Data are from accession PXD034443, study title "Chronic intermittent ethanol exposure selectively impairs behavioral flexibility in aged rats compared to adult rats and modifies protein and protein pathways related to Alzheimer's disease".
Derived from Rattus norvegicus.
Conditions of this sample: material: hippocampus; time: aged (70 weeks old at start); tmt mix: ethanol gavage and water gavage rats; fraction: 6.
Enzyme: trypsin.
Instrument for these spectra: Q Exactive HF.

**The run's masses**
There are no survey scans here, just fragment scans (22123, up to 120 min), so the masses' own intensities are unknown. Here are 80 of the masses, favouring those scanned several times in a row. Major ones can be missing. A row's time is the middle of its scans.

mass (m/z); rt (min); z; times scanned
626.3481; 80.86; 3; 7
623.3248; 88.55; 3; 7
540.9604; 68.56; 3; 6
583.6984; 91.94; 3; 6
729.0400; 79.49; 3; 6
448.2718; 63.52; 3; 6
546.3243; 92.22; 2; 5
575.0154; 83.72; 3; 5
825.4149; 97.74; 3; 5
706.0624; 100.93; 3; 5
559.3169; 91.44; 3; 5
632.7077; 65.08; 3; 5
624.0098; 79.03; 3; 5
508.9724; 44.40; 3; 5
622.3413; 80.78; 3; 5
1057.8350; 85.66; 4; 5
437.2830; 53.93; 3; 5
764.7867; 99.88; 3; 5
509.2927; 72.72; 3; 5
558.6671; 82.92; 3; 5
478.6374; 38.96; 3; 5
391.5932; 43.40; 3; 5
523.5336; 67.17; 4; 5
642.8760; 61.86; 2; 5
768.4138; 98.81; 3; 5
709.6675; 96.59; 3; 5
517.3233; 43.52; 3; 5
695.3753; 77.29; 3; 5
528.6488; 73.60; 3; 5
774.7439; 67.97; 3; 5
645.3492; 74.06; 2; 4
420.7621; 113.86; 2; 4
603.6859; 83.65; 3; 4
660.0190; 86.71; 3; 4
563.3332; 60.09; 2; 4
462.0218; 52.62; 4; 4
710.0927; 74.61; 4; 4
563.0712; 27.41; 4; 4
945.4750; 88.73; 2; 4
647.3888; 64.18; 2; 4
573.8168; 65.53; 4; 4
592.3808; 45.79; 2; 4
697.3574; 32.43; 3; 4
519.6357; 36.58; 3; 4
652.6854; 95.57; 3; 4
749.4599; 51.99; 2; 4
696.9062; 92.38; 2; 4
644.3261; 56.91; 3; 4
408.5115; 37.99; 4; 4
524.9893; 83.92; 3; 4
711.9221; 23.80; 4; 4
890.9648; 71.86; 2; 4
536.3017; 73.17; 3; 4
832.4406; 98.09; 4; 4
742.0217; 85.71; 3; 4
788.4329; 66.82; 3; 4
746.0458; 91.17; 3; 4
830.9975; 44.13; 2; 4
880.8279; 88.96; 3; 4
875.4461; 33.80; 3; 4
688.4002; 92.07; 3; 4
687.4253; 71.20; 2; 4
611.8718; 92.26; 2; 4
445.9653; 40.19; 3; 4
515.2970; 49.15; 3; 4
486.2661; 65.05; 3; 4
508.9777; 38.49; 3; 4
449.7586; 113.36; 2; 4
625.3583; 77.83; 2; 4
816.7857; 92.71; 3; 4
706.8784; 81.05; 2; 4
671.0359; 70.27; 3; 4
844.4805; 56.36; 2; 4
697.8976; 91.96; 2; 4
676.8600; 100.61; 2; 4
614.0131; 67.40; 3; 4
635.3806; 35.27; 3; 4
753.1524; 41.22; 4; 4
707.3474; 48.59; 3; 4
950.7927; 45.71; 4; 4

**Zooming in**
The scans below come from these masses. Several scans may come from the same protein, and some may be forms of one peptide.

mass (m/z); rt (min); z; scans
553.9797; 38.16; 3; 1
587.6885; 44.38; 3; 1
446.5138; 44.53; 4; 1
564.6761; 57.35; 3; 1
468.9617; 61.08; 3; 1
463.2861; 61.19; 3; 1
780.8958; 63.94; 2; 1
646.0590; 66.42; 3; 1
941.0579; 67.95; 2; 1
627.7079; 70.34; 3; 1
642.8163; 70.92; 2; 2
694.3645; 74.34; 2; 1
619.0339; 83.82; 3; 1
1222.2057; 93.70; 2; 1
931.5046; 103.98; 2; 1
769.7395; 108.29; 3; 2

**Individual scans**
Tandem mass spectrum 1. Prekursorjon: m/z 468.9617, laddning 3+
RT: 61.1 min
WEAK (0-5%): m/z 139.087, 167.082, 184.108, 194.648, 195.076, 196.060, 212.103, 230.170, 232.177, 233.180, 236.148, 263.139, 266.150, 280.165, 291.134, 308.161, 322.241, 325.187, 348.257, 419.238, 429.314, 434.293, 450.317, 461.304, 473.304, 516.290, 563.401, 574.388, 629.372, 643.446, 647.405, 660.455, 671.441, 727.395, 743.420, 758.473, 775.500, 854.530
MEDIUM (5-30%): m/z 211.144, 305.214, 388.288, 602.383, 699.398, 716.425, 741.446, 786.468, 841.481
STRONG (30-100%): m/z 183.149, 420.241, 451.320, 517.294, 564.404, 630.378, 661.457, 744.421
Annotated peaks: 451.320 [y1], 564.404 [y2], 661.457 [y3], 775.500 [y4], 420.241 [b1], 517.294 [b2], 630.378 [b3], 744.421 [b4], 841.481 [b5], 434.293 [y1-NH3], 643.446 [y3-H2O], 758.473 [y4-NH3], 727.395 [b4-NH3], 602.383 [a3], 716.425 [a4], 183.149 [internal-PL-CO], 184.108 [internal-NP-CO], 211.144 [internal-PL], 212.103 [internal-NP], 325.187 [internal-PLN], 305.214 [tag ion]
Putative IDs: {"[+304.2071]-DPLNPIK[+304.2071]": "99%"}

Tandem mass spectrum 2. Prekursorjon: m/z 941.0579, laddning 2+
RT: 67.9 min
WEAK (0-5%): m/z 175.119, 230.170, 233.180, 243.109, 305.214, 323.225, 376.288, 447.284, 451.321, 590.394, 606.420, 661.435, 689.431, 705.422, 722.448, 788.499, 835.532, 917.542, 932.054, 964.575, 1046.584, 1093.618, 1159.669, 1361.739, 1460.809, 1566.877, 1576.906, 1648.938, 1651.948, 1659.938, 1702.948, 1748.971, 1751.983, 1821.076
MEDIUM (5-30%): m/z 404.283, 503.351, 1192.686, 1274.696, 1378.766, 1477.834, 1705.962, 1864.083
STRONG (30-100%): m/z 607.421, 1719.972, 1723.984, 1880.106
Annotated peaks: 175.119 [y1], 607.421 [y2], 722.448 [y3], 835.532 [y4], 964.575 [y5], 1093.618 [y6], 1192.686 [y7], 1378.766 [y8], 1477.834 [y9], 404.283 [b1], 503.351 [b2], 689.431 [b3], 788.499 [b4], 917.542 [b5], 1046.584 [b6], 1159.669 [b7], 1274.696 [b8], 590.394 [y2-NH3], 705.422 [y3-NH3], 1361.739 [y8-NH3], 1460.809 [y9-NH3], 376.288 [a1], 661.435 [a3], 932.054 [p-H2O++], 305.214 [tag ion]
Putative IDs: {"[+304.2071]-VVWVEELDK[+304.2071]R": "50%", "[+304.2071]-VVWVEEIDK[+304.2071]R": "50%"}
The I/L forms fit the peaks equally well.

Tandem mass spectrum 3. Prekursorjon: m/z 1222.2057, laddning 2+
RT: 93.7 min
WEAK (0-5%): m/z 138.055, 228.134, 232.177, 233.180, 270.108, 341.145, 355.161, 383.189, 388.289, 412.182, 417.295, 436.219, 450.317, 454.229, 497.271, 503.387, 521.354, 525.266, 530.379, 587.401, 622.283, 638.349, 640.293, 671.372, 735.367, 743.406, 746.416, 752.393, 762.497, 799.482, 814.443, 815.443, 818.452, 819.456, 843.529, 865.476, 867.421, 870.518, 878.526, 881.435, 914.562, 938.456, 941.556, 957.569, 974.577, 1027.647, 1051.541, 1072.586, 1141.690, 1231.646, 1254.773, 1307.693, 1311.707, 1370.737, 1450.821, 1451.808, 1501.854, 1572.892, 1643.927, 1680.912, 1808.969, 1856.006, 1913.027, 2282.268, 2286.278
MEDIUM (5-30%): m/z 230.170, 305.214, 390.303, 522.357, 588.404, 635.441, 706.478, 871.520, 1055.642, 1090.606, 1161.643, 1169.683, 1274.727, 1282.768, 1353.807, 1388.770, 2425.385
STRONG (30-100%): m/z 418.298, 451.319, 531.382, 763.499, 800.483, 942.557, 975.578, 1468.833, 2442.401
Annotated peaks: 451.319 [y1], 522.357 [y2], 635.441 [y3], 706.478 [y4], 763.499 [y5], 878.526 [y6], 975.578 [y7], 1090.606 [y8], 1161.643 [y9], 1274.727 [y10], 1388.770 [y11], 1501.854 [y12], 1572.892 [y13], 1643.927 [y14], 1856.006 [y16], 1913.027 [y17], 418.298 [b1], 531.382 [b2], 588.404 [b3], 800.483 [b5], 871.520 [b6], 942.557 [b7], 1055.642 [b8], 1169.683 [b9], 1282.768 [b10], 1353.807 [b11], 1468.833 [b12], 1680.912 [b14], 1808.969 [b16], 957.569 [y7-H2O], 1072.586 [y8-H2O], 1450.821 [b12-H2O], 1451.808 [b12-NH3], 390.303 [a1], 503.387 [a2], 843.529 [a6], 914.562 [a7], 1027.647 [a8], 1141.690 [a9], 1254.773 [a10], 228.134 [internal-IN], 270.108 [internal-GPD], 341.145 [internal-GPDA], 355.161 [internal-PDAA], 383.189 [internal-LGPD], 454.229 [internal-PDGAL], 525.266 [internal-PDGALA], 305.214 [tag ion]
Putative IDs: {"[+304.2071]-LLGPDAAINLADPDGALAK[+304.2071]": "99%"}

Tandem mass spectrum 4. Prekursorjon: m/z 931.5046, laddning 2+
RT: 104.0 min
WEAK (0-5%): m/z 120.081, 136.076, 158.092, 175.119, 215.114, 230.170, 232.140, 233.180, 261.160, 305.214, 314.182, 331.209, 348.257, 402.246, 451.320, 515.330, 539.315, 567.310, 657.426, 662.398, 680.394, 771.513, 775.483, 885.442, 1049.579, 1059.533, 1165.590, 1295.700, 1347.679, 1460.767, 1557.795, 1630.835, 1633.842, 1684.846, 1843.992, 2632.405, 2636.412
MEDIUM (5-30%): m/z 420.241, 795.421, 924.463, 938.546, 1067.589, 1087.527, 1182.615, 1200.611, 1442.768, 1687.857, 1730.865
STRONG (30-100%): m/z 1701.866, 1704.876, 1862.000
Annotated peaks: 175.119 [y1], 232.140 [y2], 331.209 [y3], 402.246 [y4], 515.330 [y5], 662.398 [y6], 775.483 [y7], 938.546 [y8], 1067.589 [y9], 1182.615 [y10], 1295.700 [y11], 1442.768 [y12], 420.241 [b1], 567.310 [b2], 680.394 [b3], 795.421 [b4], 924.463 [b5], 1087.527 [b6], 1200.611 [b7], 1347.679 [b8], 1460.767 [b9], 158.092 [y1-NH3], 215.114 [y2-NH3], 314.182 [y3-NH3], 1049.579 [y9-H2O], 1165.590 [y10-NH3], 539.315 [a2], 1059.533 [a6], 1862.000 [p], 261.160 [internal-FL], 120.081 [Imm-F], 136.076 [Imm-Y], 305.214 [tag ion]
Putative IDs: {"[+304.2071]-DFLDEYIFLAVGR": "99%"}

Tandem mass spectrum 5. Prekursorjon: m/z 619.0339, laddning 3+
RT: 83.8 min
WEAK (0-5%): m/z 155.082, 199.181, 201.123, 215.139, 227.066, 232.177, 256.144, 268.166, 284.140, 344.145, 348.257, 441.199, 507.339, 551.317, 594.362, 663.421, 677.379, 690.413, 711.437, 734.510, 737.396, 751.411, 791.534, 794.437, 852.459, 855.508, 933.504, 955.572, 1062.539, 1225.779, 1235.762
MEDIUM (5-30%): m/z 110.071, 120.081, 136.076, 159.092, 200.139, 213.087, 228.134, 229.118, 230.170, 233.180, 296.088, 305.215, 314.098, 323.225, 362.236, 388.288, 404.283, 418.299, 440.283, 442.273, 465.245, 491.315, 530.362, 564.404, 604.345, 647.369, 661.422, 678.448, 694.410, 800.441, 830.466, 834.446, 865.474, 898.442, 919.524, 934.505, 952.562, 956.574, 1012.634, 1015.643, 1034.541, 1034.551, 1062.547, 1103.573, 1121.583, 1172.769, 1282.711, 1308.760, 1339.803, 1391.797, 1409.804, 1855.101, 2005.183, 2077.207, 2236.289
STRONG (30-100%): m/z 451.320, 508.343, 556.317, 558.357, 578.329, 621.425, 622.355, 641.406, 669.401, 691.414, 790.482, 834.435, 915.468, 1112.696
Annotated peaks: 451.320 [y1], 508.343 [y2], 621.425 [y3], 734.510 [y4], 465.245 [b1], 578.329 [b2], 691.414 [b3], 790.482 [b4], 919.524 [b5], 1034.551 [b6], 1121.583 [b7], 491.315 [y2-NH3], 1103.573 [b7-H2O], 663.421 [a3], 344.145 [internal-VED], 305.215 [tag ion]
Putative IDs: {"[+304.2071]-C[+57.0215]LLVEDSLIGK[+304.2071]": "99%"}

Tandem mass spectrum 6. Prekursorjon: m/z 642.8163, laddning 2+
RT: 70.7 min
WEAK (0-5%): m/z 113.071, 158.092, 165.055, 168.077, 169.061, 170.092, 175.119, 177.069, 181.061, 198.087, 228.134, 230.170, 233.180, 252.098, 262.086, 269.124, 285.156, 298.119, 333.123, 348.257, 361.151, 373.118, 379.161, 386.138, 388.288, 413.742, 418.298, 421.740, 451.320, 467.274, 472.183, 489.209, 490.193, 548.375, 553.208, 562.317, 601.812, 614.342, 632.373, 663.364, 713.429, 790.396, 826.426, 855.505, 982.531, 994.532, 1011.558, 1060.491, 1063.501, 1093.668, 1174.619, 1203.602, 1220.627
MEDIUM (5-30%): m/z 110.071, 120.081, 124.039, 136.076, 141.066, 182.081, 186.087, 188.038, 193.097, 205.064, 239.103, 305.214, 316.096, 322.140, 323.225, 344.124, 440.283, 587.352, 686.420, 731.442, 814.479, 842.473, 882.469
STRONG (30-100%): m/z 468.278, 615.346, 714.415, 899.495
Annotated peaks: 182.081 [y1], 239.103 [y2], 386.138 [y3], 468.278 [b1], 615.346 [b2], 714.415 [b3], 842.473 [b4], 899.495 [b5], 322.140 [y3-CH4SO], 379.161 [y4-CH4SO], 882.469 [b5-NH3], 982.531 [b6-CH4SO], 440.283 [a1], 587.352 [a2], 686.420 [a3], 814.479 [a4], 158.092 [internal-QG-CO], 177.069 [internal-GM[+15.9949]-CO], 186.087 [internal-QG], 205.064 [internal-GM[+15.9949]], 228.134 [internal-VQ], 262.086 [internal-GM[+15.9949]G], 285.156 [internal-VQG], 333.123 [internal-QGM[+15.9949]], 120.081 [Imm-F], 136.076 [Imm-Y], 305.214 [tag ion]
Putative IDs: {"[+304.2071]-YFVQGM[+15.9949]GY": "99%"}

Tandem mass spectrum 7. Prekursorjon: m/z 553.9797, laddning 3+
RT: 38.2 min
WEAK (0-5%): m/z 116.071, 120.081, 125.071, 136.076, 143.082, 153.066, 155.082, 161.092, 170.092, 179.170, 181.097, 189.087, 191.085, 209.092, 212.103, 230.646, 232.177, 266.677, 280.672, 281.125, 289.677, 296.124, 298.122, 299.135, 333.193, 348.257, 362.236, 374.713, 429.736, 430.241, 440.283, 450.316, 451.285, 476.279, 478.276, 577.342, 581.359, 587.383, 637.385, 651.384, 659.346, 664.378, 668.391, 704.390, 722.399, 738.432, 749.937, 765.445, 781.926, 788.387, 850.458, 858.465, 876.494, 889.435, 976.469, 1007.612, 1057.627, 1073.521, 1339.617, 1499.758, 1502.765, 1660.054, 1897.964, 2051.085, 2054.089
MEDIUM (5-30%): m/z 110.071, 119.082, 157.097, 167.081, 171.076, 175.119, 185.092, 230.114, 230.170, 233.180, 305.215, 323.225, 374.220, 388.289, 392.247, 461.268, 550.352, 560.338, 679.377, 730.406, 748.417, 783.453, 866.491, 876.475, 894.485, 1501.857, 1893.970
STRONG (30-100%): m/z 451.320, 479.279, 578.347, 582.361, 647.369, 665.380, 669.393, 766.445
Annotated peaks: 451.320 [y1], 582.361 [y2], 669.393 [y3], 766.445 [y4], 392.247 [b1], 479.279 [b2], 578.347 [b3], 665.380 [b4], 894.485 [b6], 651.384 [y3-H2O], 876.494 [y5-H2O], 461.268 [b2-H2O], 560.338 [b3-H2O], 647.369 [b4-H2O], 748.417 [b5-H2O], 876.475 [b6-H2O], 451.285 [a2], 550.352 [a3], 637.385 [a4], 866.491 [a6], 157.097 [internal-PS-CO], 161.092 [internal-ST-CO], 167.081 [internal-PS-H2O], 171.076 [internal-ST-H2O], 185.092 [internal-PS], 189.087 [internal-ST], 212.103 [internal-TQ-H2O], 230.114 [internal-TQ], 305.215 [tag ion]
Putative IDs: {"[+304.2071]-SSVSTQPSMK[+304.2071]": "99%"}

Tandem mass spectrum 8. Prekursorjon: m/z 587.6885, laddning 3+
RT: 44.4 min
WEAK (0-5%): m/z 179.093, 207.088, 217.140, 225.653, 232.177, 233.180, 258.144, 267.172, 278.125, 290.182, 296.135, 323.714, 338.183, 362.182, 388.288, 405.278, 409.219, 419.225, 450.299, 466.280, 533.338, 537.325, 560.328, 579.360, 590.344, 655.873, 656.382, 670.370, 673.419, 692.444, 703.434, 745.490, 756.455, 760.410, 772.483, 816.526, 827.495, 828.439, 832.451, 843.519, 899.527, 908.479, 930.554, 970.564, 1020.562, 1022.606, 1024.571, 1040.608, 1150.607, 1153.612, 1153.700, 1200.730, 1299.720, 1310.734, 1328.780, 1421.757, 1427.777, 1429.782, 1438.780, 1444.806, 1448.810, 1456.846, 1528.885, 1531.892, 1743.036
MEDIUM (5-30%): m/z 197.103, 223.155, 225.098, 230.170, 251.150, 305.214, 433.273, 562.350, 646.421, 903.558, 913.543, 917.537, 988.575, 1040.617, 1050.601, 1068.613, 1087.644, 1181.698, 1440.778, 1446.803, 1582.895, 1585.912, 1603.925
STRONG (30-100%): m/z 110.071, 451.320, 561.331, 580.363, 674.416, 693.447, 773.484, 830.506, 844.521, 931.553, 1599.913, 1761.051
Annotated peaks: 451.320 [y1], 580.363 [y2], 693.447 [y3], 830.506 [y4], 917.537 [y5], 988.575 [y6], 1087.644 [y7], 1200.730 [y8], 1328.780 [y9], 433.273 [b1], 561.331 [b2], 674.416 [b3], 773.484 [b4], 844.521 [b5], 931.553 [b6], 1068.613 [b7], 1181.698 [b8], 1310.734 [b9], 655.873 [b9++], 562.350 [y2-H2O], 899.527 [y5-H2O], 970.564 [y6-H2O], 656.382 [y9-NH3++], 756.455 [b4-NH3], 827.495 [b5-NH3], 913.543 [b6-H2O], 1050.601 [b7-H2O], 405.278 [a1], 533.338 [a2], 646.421 [a3], 745.490 [a4], 816.526 [a5], 903.558 [a6], 1040.617 [a7], 1153.700 [a8], 1761.051 [p], 197.103 [internal-SH-CO], 207.088 [internal-SH-H2O], 223.155 [internal-HL-CO], 225.098 [internal-SH], 251.150 [internal-HL], 258.144 [internal-VAS], 278.125 [internal-ASH-H2O], 296.135 [internal-ASH], 338.183 [internal-SHL], 409.219 [internal-ASHL], 110.071 [Imm-H], 305.214 [tag ion]
Putative IDs: {"[+304.2071]-QQLVASHLEK[+304.2071]": "99%"}

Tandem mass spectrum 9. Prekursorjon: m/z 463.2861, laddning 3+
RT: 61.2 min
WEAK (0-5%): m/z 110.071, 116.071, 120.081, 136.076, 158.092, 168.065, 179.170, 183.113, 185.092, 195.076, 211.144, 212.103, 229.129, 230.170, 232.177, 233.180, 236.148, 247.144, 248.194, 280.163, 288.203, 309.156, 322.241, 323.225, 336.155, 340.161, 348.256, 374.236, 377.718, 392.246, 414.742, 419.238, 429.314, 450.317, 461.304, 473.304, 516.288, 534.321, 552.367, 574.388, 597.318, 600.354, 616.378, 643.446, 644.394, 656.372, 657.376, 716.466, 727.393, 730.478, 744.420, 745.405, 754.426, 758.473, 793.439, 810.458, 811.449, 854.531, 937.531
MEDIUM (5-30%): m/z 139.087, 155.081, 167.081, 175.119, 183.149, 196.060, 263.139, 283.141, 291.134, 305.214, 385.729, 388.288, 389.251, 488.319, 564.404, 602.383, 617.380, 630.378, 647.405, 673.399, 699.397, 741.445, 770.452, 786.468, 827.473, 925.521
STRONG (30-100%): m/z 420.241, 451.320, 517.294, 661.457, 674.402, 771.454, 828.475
Relative to scan 1, this peptide measures about 17.03 Da lighter. Shared peaks include scan 1's b1, b2, b3, y1, y2 and y3. Shifted by that mass: that scan's b4 to 727.393, y4 to 758.473.
Annotated peaks: 451.320 [y1], 564.404 [y2], 661.457 [y3], 758.473 [y4], 420.241 [b1], 517.294 [b2], 630.378 [b3], 727.393 [b4], 937.531 [b6], 643.446 [y3-H2O], 741.445 [y4-NH3], 854.531 [y5-NH3], 392.246 [a1], 602.383 [a3], 699.397 [a4], 305.214 [tag ion]
Putative IDs: {"[+304.2071]-DPLN[-17.0265]PIK[+304.2071]": "75%", "anything else": "25%"}

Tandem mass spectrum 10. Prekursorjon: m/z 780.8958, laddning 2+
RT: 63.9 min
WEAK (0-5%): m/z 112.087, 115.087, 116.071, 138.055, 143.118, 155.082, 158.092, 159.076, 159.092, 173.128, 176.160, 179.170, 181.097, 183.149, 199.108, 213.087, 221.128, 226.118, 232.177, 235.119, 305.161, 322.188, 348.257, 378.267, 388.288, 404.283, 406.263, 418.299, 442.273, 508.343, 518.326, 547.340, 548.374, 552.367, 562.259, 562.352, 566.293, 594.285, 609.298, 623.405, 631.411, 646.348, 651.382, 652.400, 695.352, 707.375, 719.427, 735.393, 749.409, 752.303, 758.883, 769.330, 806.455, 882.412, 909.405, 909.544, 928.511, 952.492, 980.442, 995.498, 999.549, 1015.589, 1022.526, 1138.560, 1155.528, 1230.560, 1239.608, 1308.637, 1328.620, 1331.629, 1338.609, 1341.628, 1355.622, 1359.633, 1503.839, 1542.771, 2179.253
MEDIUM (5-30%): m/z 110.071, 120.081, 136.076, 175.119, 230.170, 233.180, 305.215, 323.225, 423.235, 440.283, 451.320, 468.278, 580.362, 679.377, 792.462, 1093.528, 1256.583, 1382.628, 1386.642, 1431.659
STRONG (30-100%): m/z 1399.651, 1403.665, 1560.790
Annotated peaks: 175.119 [y1], 322.188 [y2], 423.235 [y3], 609.298 [y5], 769.330 [y6], 882.412 [y7], 995.498 [y8], 1155.528 [y9], 406.263 [b1], 566.293 [b2], 679.377 [b3], 792.462 [b4], 952.492 [b5], 1138.560 [b7], 1239.608 [b8], 158.092 [y1-NH3], 305.161 [y2-NH3], 752.303 [y6-NH3], 378.267 [a1], 651.382 [a3], 1560.790 [p], 112.087 [Imm-R-NH3], 120.081 [Imm-F], 305.215 [tag ion]
Putative IDs: {"[+304.2071]-TC[+57.0215]LIC[+57.0215]ADTFR": "90%"}

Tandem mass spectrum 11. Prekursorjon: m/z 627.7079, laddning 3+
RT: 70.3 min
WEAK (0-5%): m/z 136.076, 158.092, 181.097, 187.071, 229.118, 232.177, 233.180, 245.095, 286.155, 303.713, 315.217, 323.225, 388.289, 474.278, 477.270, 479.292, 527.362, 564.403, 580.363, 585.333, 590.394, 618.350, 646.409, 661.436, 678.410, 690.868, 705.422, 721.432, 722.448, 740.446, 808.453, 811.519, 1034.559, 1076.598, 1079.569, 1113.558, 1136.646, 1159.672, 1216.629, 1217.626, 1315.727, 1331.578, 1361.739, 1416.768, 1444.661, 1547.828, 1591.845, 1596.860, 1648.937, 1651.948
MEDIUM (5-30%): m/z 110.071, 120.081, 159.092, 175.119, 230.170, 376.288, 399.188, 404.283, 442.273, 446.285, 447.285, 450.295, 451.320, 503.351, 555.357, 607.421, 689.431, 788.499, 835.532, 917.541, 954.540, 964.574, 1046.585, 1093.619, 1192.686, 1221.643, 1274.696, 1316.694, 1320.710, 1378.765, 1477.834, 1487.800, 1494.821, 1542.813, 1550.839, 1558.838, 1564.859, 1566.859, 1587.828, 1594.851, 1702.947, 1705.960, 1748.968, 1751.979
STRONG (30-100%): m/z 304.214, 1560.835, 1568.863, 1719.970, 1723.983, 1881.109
Annotated peaks: 175.119 [y1], 607.421 [y2], 304.214 [y2++], 722.448 [y3], 835.532 [y4], 964.574 [y5], 1093.619 [y6], 1192.686 [y7], 1378.765 [y8], 1477.834 [y9], 404.283 [b1], 503.351 [b2], 689.431 [b3], 788.499 [b4], 917.541 [b5], 1046.585 [b6], 1159.672 [b7], 1274.696 [b8], 158.092 [y1-NH3], 590.394 [y2-NH3], 705.422 [y3-NH3], 474.278 [y5-NH3++], 1076.598 [y6-NH3], 1361.739 [y8-NH3], 376.288 [a1], 661.436 [a3], 1881.109 [p], 159.092 [Imm-W]
Putative IDs: {"[+304.2071]-VVWVEELDK[+304.2071]R": "50%", "[+304.2071]-VVWVEEIDK[+304.2071]R": "50%"}
The I/L forms fit the peaks equally well.

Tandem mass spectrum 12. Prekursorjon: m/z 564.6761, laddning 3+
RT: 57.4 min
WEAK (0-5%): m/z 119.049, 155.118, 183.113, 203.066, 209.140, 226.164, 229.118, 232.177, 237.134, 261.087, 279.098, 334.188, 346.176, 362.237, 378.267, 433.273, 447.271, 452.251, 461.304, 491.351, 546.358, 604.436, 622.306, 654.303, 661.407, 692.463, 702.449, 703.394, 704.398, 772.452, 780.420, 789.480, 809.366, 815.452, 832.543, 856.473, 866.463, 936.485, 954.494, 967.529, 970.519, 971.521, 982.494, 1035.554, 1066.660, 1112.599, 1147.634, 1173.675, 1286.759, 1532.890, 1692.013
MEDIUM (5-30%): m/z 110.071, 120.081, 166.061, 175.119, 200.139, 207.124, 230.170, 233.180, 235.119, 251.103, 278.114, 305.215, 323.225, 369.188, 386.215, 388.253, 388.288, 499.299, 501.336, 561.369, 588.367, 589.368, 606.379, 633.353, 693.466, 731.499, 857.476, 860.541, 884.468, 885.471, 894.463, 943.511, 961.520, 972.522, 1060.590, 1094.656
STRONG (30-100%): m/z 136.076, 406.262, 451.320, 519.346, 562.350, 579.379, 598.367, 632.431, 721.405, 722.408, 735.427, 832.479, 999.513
Annotated peaks: 175.119 [y1], 386.215 [y3], 499.299 [y4], 598.367 [y5], 735.427 [y6], 832.479 [y7], 961.520 [y8], 1060.590 [y9], 1173.675 [y10], 1286.759 [y11], 406.262 [b1], 519.346 [b2], 632.431 [b3], 731.499 [b4], 860.541 [b5], 1094.656 [b7], 369.188 [y3-NH3], 815.452 [y7-NH3], 943.511 [y8-H2O], 501.336 [b2-H2O], 378.267 [a1], 491.351 [a2], 604.436 [a3], 832.543 [a5], 1066.660 [a7], 1692.013 [p], 334.188 [internal-PHV], 447.271 [internal-PHVI], 110.071 [Imm-H], 305.215 [tag ion]
Putative IDs: {"[+304.2071]-TLIVEPHVIPNR": "99%"}

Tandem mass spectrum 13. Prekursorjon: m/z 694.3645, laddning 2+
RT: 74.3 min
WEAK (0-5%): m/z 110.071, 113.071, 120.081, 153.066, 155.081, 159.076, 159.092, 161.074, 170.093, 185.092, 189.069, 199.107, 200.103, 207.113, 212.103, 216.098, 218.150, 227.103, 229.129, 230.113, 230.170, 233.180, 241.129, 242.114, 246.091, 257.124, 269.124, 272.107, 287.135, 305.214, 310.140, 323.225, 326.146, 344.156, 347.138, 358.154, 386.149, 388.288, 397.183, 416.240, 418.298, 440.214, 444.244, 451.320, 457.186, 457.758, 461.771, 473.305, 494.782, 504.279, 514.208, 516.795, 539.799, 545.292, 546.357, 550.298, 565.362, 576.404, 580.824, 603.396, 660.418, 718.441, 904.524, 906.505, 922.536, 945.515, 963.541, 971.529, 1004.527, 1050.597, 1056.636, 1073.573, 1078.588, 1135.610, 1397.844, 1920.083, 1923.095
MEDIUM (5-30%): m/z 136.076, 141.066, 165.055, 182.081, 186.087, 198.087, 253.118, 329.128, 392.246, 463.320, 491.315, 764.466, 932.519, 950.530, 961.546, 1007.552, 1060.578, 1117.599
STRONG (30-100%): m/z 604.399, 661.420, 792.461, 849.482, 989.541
Annotated peaks: 182.081 [y1], 253.118 [y2], 310.140 [y3], 392.246 [b1], 491.315 [b2], 604.399 [b3], 661.420 [b4], 792.461 [b5], 849.482 [b6], 950.530 [b7], 1007.552 [b8], 1078.588 [b9], 1135.610 [b10], 473.305 [b2-H2O], 932.519 [b7-H2O], 989.541 [b8-H2O], 1060.578 [b9-H2O], 1117.599 [b10-H2O], 463.320 [a2], 576.404 [a3], 764.466 [a5], 922.536 [a7], 1050.597 [a9], 141.066 [internal-GT-H2O], 159.076 [internal-GT], 161.074 [internal-GM-CO], 186.087 [internal-GAG], 189.069 [internal-GM], 198.087 [internal-GTG-H2O], 200.103 [internal-AGA], 212.103 [internal-TGA-H2O], 216.098 [internal-GTG], 230.113 [internal-TGA], 246.091 [internal-GMG], 257.124 [internal-GAGA], 287.135 [internal-GTGA], 347.138 [internal-GMGT], 136.076 [Imm-Y], 305.214 [tag ion]
Putative IDs: {"[+304.2071]-SVIGMGTGAGAY": "99%"}

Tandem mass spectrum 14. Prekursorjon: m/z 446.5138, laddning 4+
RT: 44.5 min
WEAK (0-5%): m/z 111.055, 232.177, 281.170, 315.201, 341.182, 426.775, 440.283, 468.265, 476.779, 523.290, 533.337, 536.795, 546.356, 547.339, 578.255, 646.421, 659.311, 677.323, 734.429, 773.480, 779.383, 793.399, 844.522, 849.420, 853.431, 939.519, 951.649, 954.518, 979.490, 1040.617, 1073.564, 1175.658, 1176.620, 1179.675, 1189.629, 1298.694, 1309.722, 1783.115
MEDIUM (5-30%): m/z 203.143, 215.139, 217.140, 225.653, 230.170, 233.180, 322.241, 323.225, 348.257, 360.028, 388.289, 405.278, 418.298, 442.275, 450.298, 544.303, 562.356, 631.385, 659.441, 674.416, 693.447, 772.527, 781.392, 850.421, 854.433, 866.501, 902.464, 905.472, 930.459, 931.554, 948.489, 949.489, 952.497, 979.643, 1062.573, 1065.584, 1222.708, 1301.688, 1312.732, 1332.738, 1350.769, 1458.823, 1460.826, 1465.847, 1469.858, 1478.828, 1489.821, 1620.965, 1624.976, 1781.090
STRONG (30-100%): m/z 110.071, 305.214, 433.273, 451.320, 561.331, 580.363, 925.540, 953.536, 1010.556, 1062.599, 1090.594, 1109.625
Annotated peaks: none
Putative IDs: no confident match

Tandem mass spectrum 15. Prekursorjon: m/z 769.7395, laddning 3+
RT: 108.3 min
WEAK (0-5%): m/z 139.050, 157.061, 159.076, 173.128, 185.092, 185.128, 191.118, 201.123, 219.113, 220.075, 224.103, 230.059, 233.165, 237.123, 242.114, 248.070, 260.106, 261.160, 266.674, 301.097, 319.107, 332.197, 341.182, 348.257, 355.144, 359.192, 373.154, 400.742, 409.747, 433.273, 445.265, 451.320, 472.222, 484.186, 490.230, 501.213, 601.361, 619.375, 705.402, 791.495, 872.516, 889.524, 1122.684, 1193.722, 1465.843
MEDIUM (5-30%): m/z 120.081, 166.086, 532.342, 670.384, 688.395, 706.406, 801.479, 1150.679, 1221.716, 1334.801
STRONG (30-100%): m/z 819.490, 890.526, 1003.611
Annotated peaks: 166.086 [y1], 237.123 [y2], 484.186 [y4], 433.273 [b2], 532.342 [b3], 619.375 [b4], 706.406 [b5], 819.490 [b6], 890.526 [b7], 1003.611 [b8], 1150.679 [b9], 1221.716 [b10], 1334.801 [b11], 1465.843 [b12], 219.113 [y2-H2O], 601.361 [b4-H2O], 688.395 [b5-H2O], 801.479 [b6-H2O], 872.516 [b7-H2O], 791.495 [a6], 1122.684 [a9], 1193.722 [a10], 159.076 [internal-GT], 173.128 [internal-SL-CO], 185.128 [internal-LA], 201.123 [internal-SL], 220.075 [internal-C[+57.0215]S-CO], 230.059 [internal-C[+57.0215]S-H2O], 233.165 [internal-LF-CO], 248.070 [internal-C[+57.0215]S], 260.106 [internal-VC[+57.0215]], 261.160 [internal-LF], 301.097 [internal-C[+57.0215]SA-H2O], 319.107 [internal-C[+57.0215]SA], 332.197 [internal-ALF], 359.192 [internal-SSLA], 120.081 [Imm-F]
Putative IDs: {"[+304.2071]-GAVSSLALFALMGTTVC[+57.0215]SAF": "99%"}

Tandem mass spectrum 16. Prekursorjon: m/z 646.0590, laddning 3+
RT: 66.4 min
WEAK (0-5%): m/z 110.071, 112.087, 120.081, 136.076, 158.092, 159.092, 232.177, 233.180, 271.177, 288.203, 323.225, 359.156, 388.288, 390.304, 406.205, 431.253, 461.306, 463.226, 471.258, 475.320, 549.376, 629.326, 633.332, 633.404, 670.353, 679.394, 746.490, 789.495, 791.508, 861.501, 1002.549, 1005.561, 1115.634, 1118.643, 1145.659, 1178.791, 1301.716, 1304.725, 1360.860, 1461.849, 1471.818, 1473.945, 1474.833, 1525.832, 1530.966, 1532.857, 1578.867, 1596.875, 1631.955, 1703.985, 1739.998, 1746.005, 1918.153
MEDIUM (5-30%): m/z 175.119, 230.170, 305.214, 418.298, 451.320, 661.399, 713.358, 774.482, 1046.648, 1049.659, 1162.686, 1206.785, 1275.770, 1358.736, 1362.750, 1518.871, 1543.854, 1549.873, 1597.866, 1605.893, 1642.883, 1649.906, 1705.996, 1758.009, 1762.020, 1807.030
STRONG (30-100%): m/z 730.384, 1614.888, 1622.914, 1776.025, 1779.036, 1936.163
Annotated peaks: 175.119 [y1], 406.205 [y4], 463.226 [y5], 633.332 [y7], 730.384 [y8], 1162.686 [y9], 1275.770 [y10], 1461.849 [y11], 1518.871 [y12], 418.298 [b1], 475.320 [b2], 661.399 [b3], 774.482 [b4], 1206.785 [b5], 1360.860 [b7], 1473.945 [b8], 1530.966 [b9], 158.092 [y1-NH3], 713.358 [y8-NH3], 1145.659 [y9-NH3], 390.304 [a1], 633.404 [a3], 746.490 [a4], 1178.791 [a5], 1936.163 [p], 789.495 [internal-GWIK[+304.2071]], 112.087 [Imm-R-NH3], 159.092 [Imm-W], 305.214 [tag ion]
Putative IDs: {"[+304.2071]-LGWIK[+304.2071]PGLGSGSR": "99%"}

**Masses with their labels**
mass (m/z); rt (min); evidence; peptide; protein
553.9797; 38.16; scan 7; [+304.2071]-SSVSTQPSMK[+304.2071]; Adgrb3
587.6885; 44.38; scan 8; [+304.2071]-QQLVASHLEK[+304.2071]; Dctn2
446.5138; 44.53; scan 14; not assigned; -
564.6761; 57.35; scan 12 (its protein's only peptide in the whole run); [+304.2071]-TLIVEPHVIPNR; Aqr (rests on one peptide)
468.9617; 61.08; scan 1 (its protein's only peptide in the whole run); [+304.2071]-DPLNPIK[+304.2071]; Ppa1 (rests on one peptide)
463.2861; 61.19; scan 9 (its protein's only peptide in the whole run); [+304.2071]-DPLN[-17.0265]PIK[+304.2071] (uncertain); Ppa1, if the peptide is right (rests on one peptide)
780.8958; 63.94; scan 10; [+304.2071]-TC[+57.0215]LIC[+57.0215]ADTFR; Srp54
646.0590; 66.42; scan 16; [+304.2071]-LGWIK[+304.2071]PGLGSGSR; Mgst3
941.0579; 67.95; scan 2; [+304.2071]-VVWVEELDK[+304.2071]R (I or L uncertain); Ddx3y
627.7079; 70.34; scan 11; [+304.2071]-VVWVEELDK[+304.2071]R (I or L uncertain); Ddx3y
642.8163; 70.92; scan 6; [+304.2071]-YFVQGM[+15.9949]GY; Ndrg1 (or a close relative)
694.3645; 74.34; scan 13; [+304.2071]-SVIGMGTGAGAY; Ndrg1
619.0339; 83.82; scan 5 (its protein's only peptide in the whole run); [+304.2071]-C[+57.0215]LLVEDSLIGK[+304.2071]; Wapl (rests on one peptide)
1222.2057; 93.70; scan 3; [+304.2071]-LLGPDAAINLADPDGALAK[+304.2071]; Dctn2
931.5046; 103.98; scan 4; [+304.2071]-DFLDEYIFLAVGR; Ddx3y
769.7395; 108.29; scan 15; [+304.2071]-GAVSSLALFALMGTTVC[+57.0215]SAF; Mgst3

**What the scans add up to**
- Scans 2, 4 and 11: 2 peptides of RNA helicase (Ddx3y, A0A8I6A7A4). These scans cover residues 388-400 and 412-421 of its 674 residues.
- Scans 3 and 8: 2 peptides of Dynactin subunit 2 (Dctn2, Q6AYH5). These scans cover residues 147-175 of its 402 residues.
- Scans 6 and 13: 2 peptides of Protein NDRG1 (Ndrg1, Q6JE36). These scans cover residues 133-144 and 307-314 of its 394 residues. 1 of the peptides could also come from a close relative.
- Scans 15 and 16: 2 peptides of Microsomal glutathione S-transferase 3 (Mgst3, D4ADS4). These scans cover residues 184-203 and 206-218 of its 221 residues.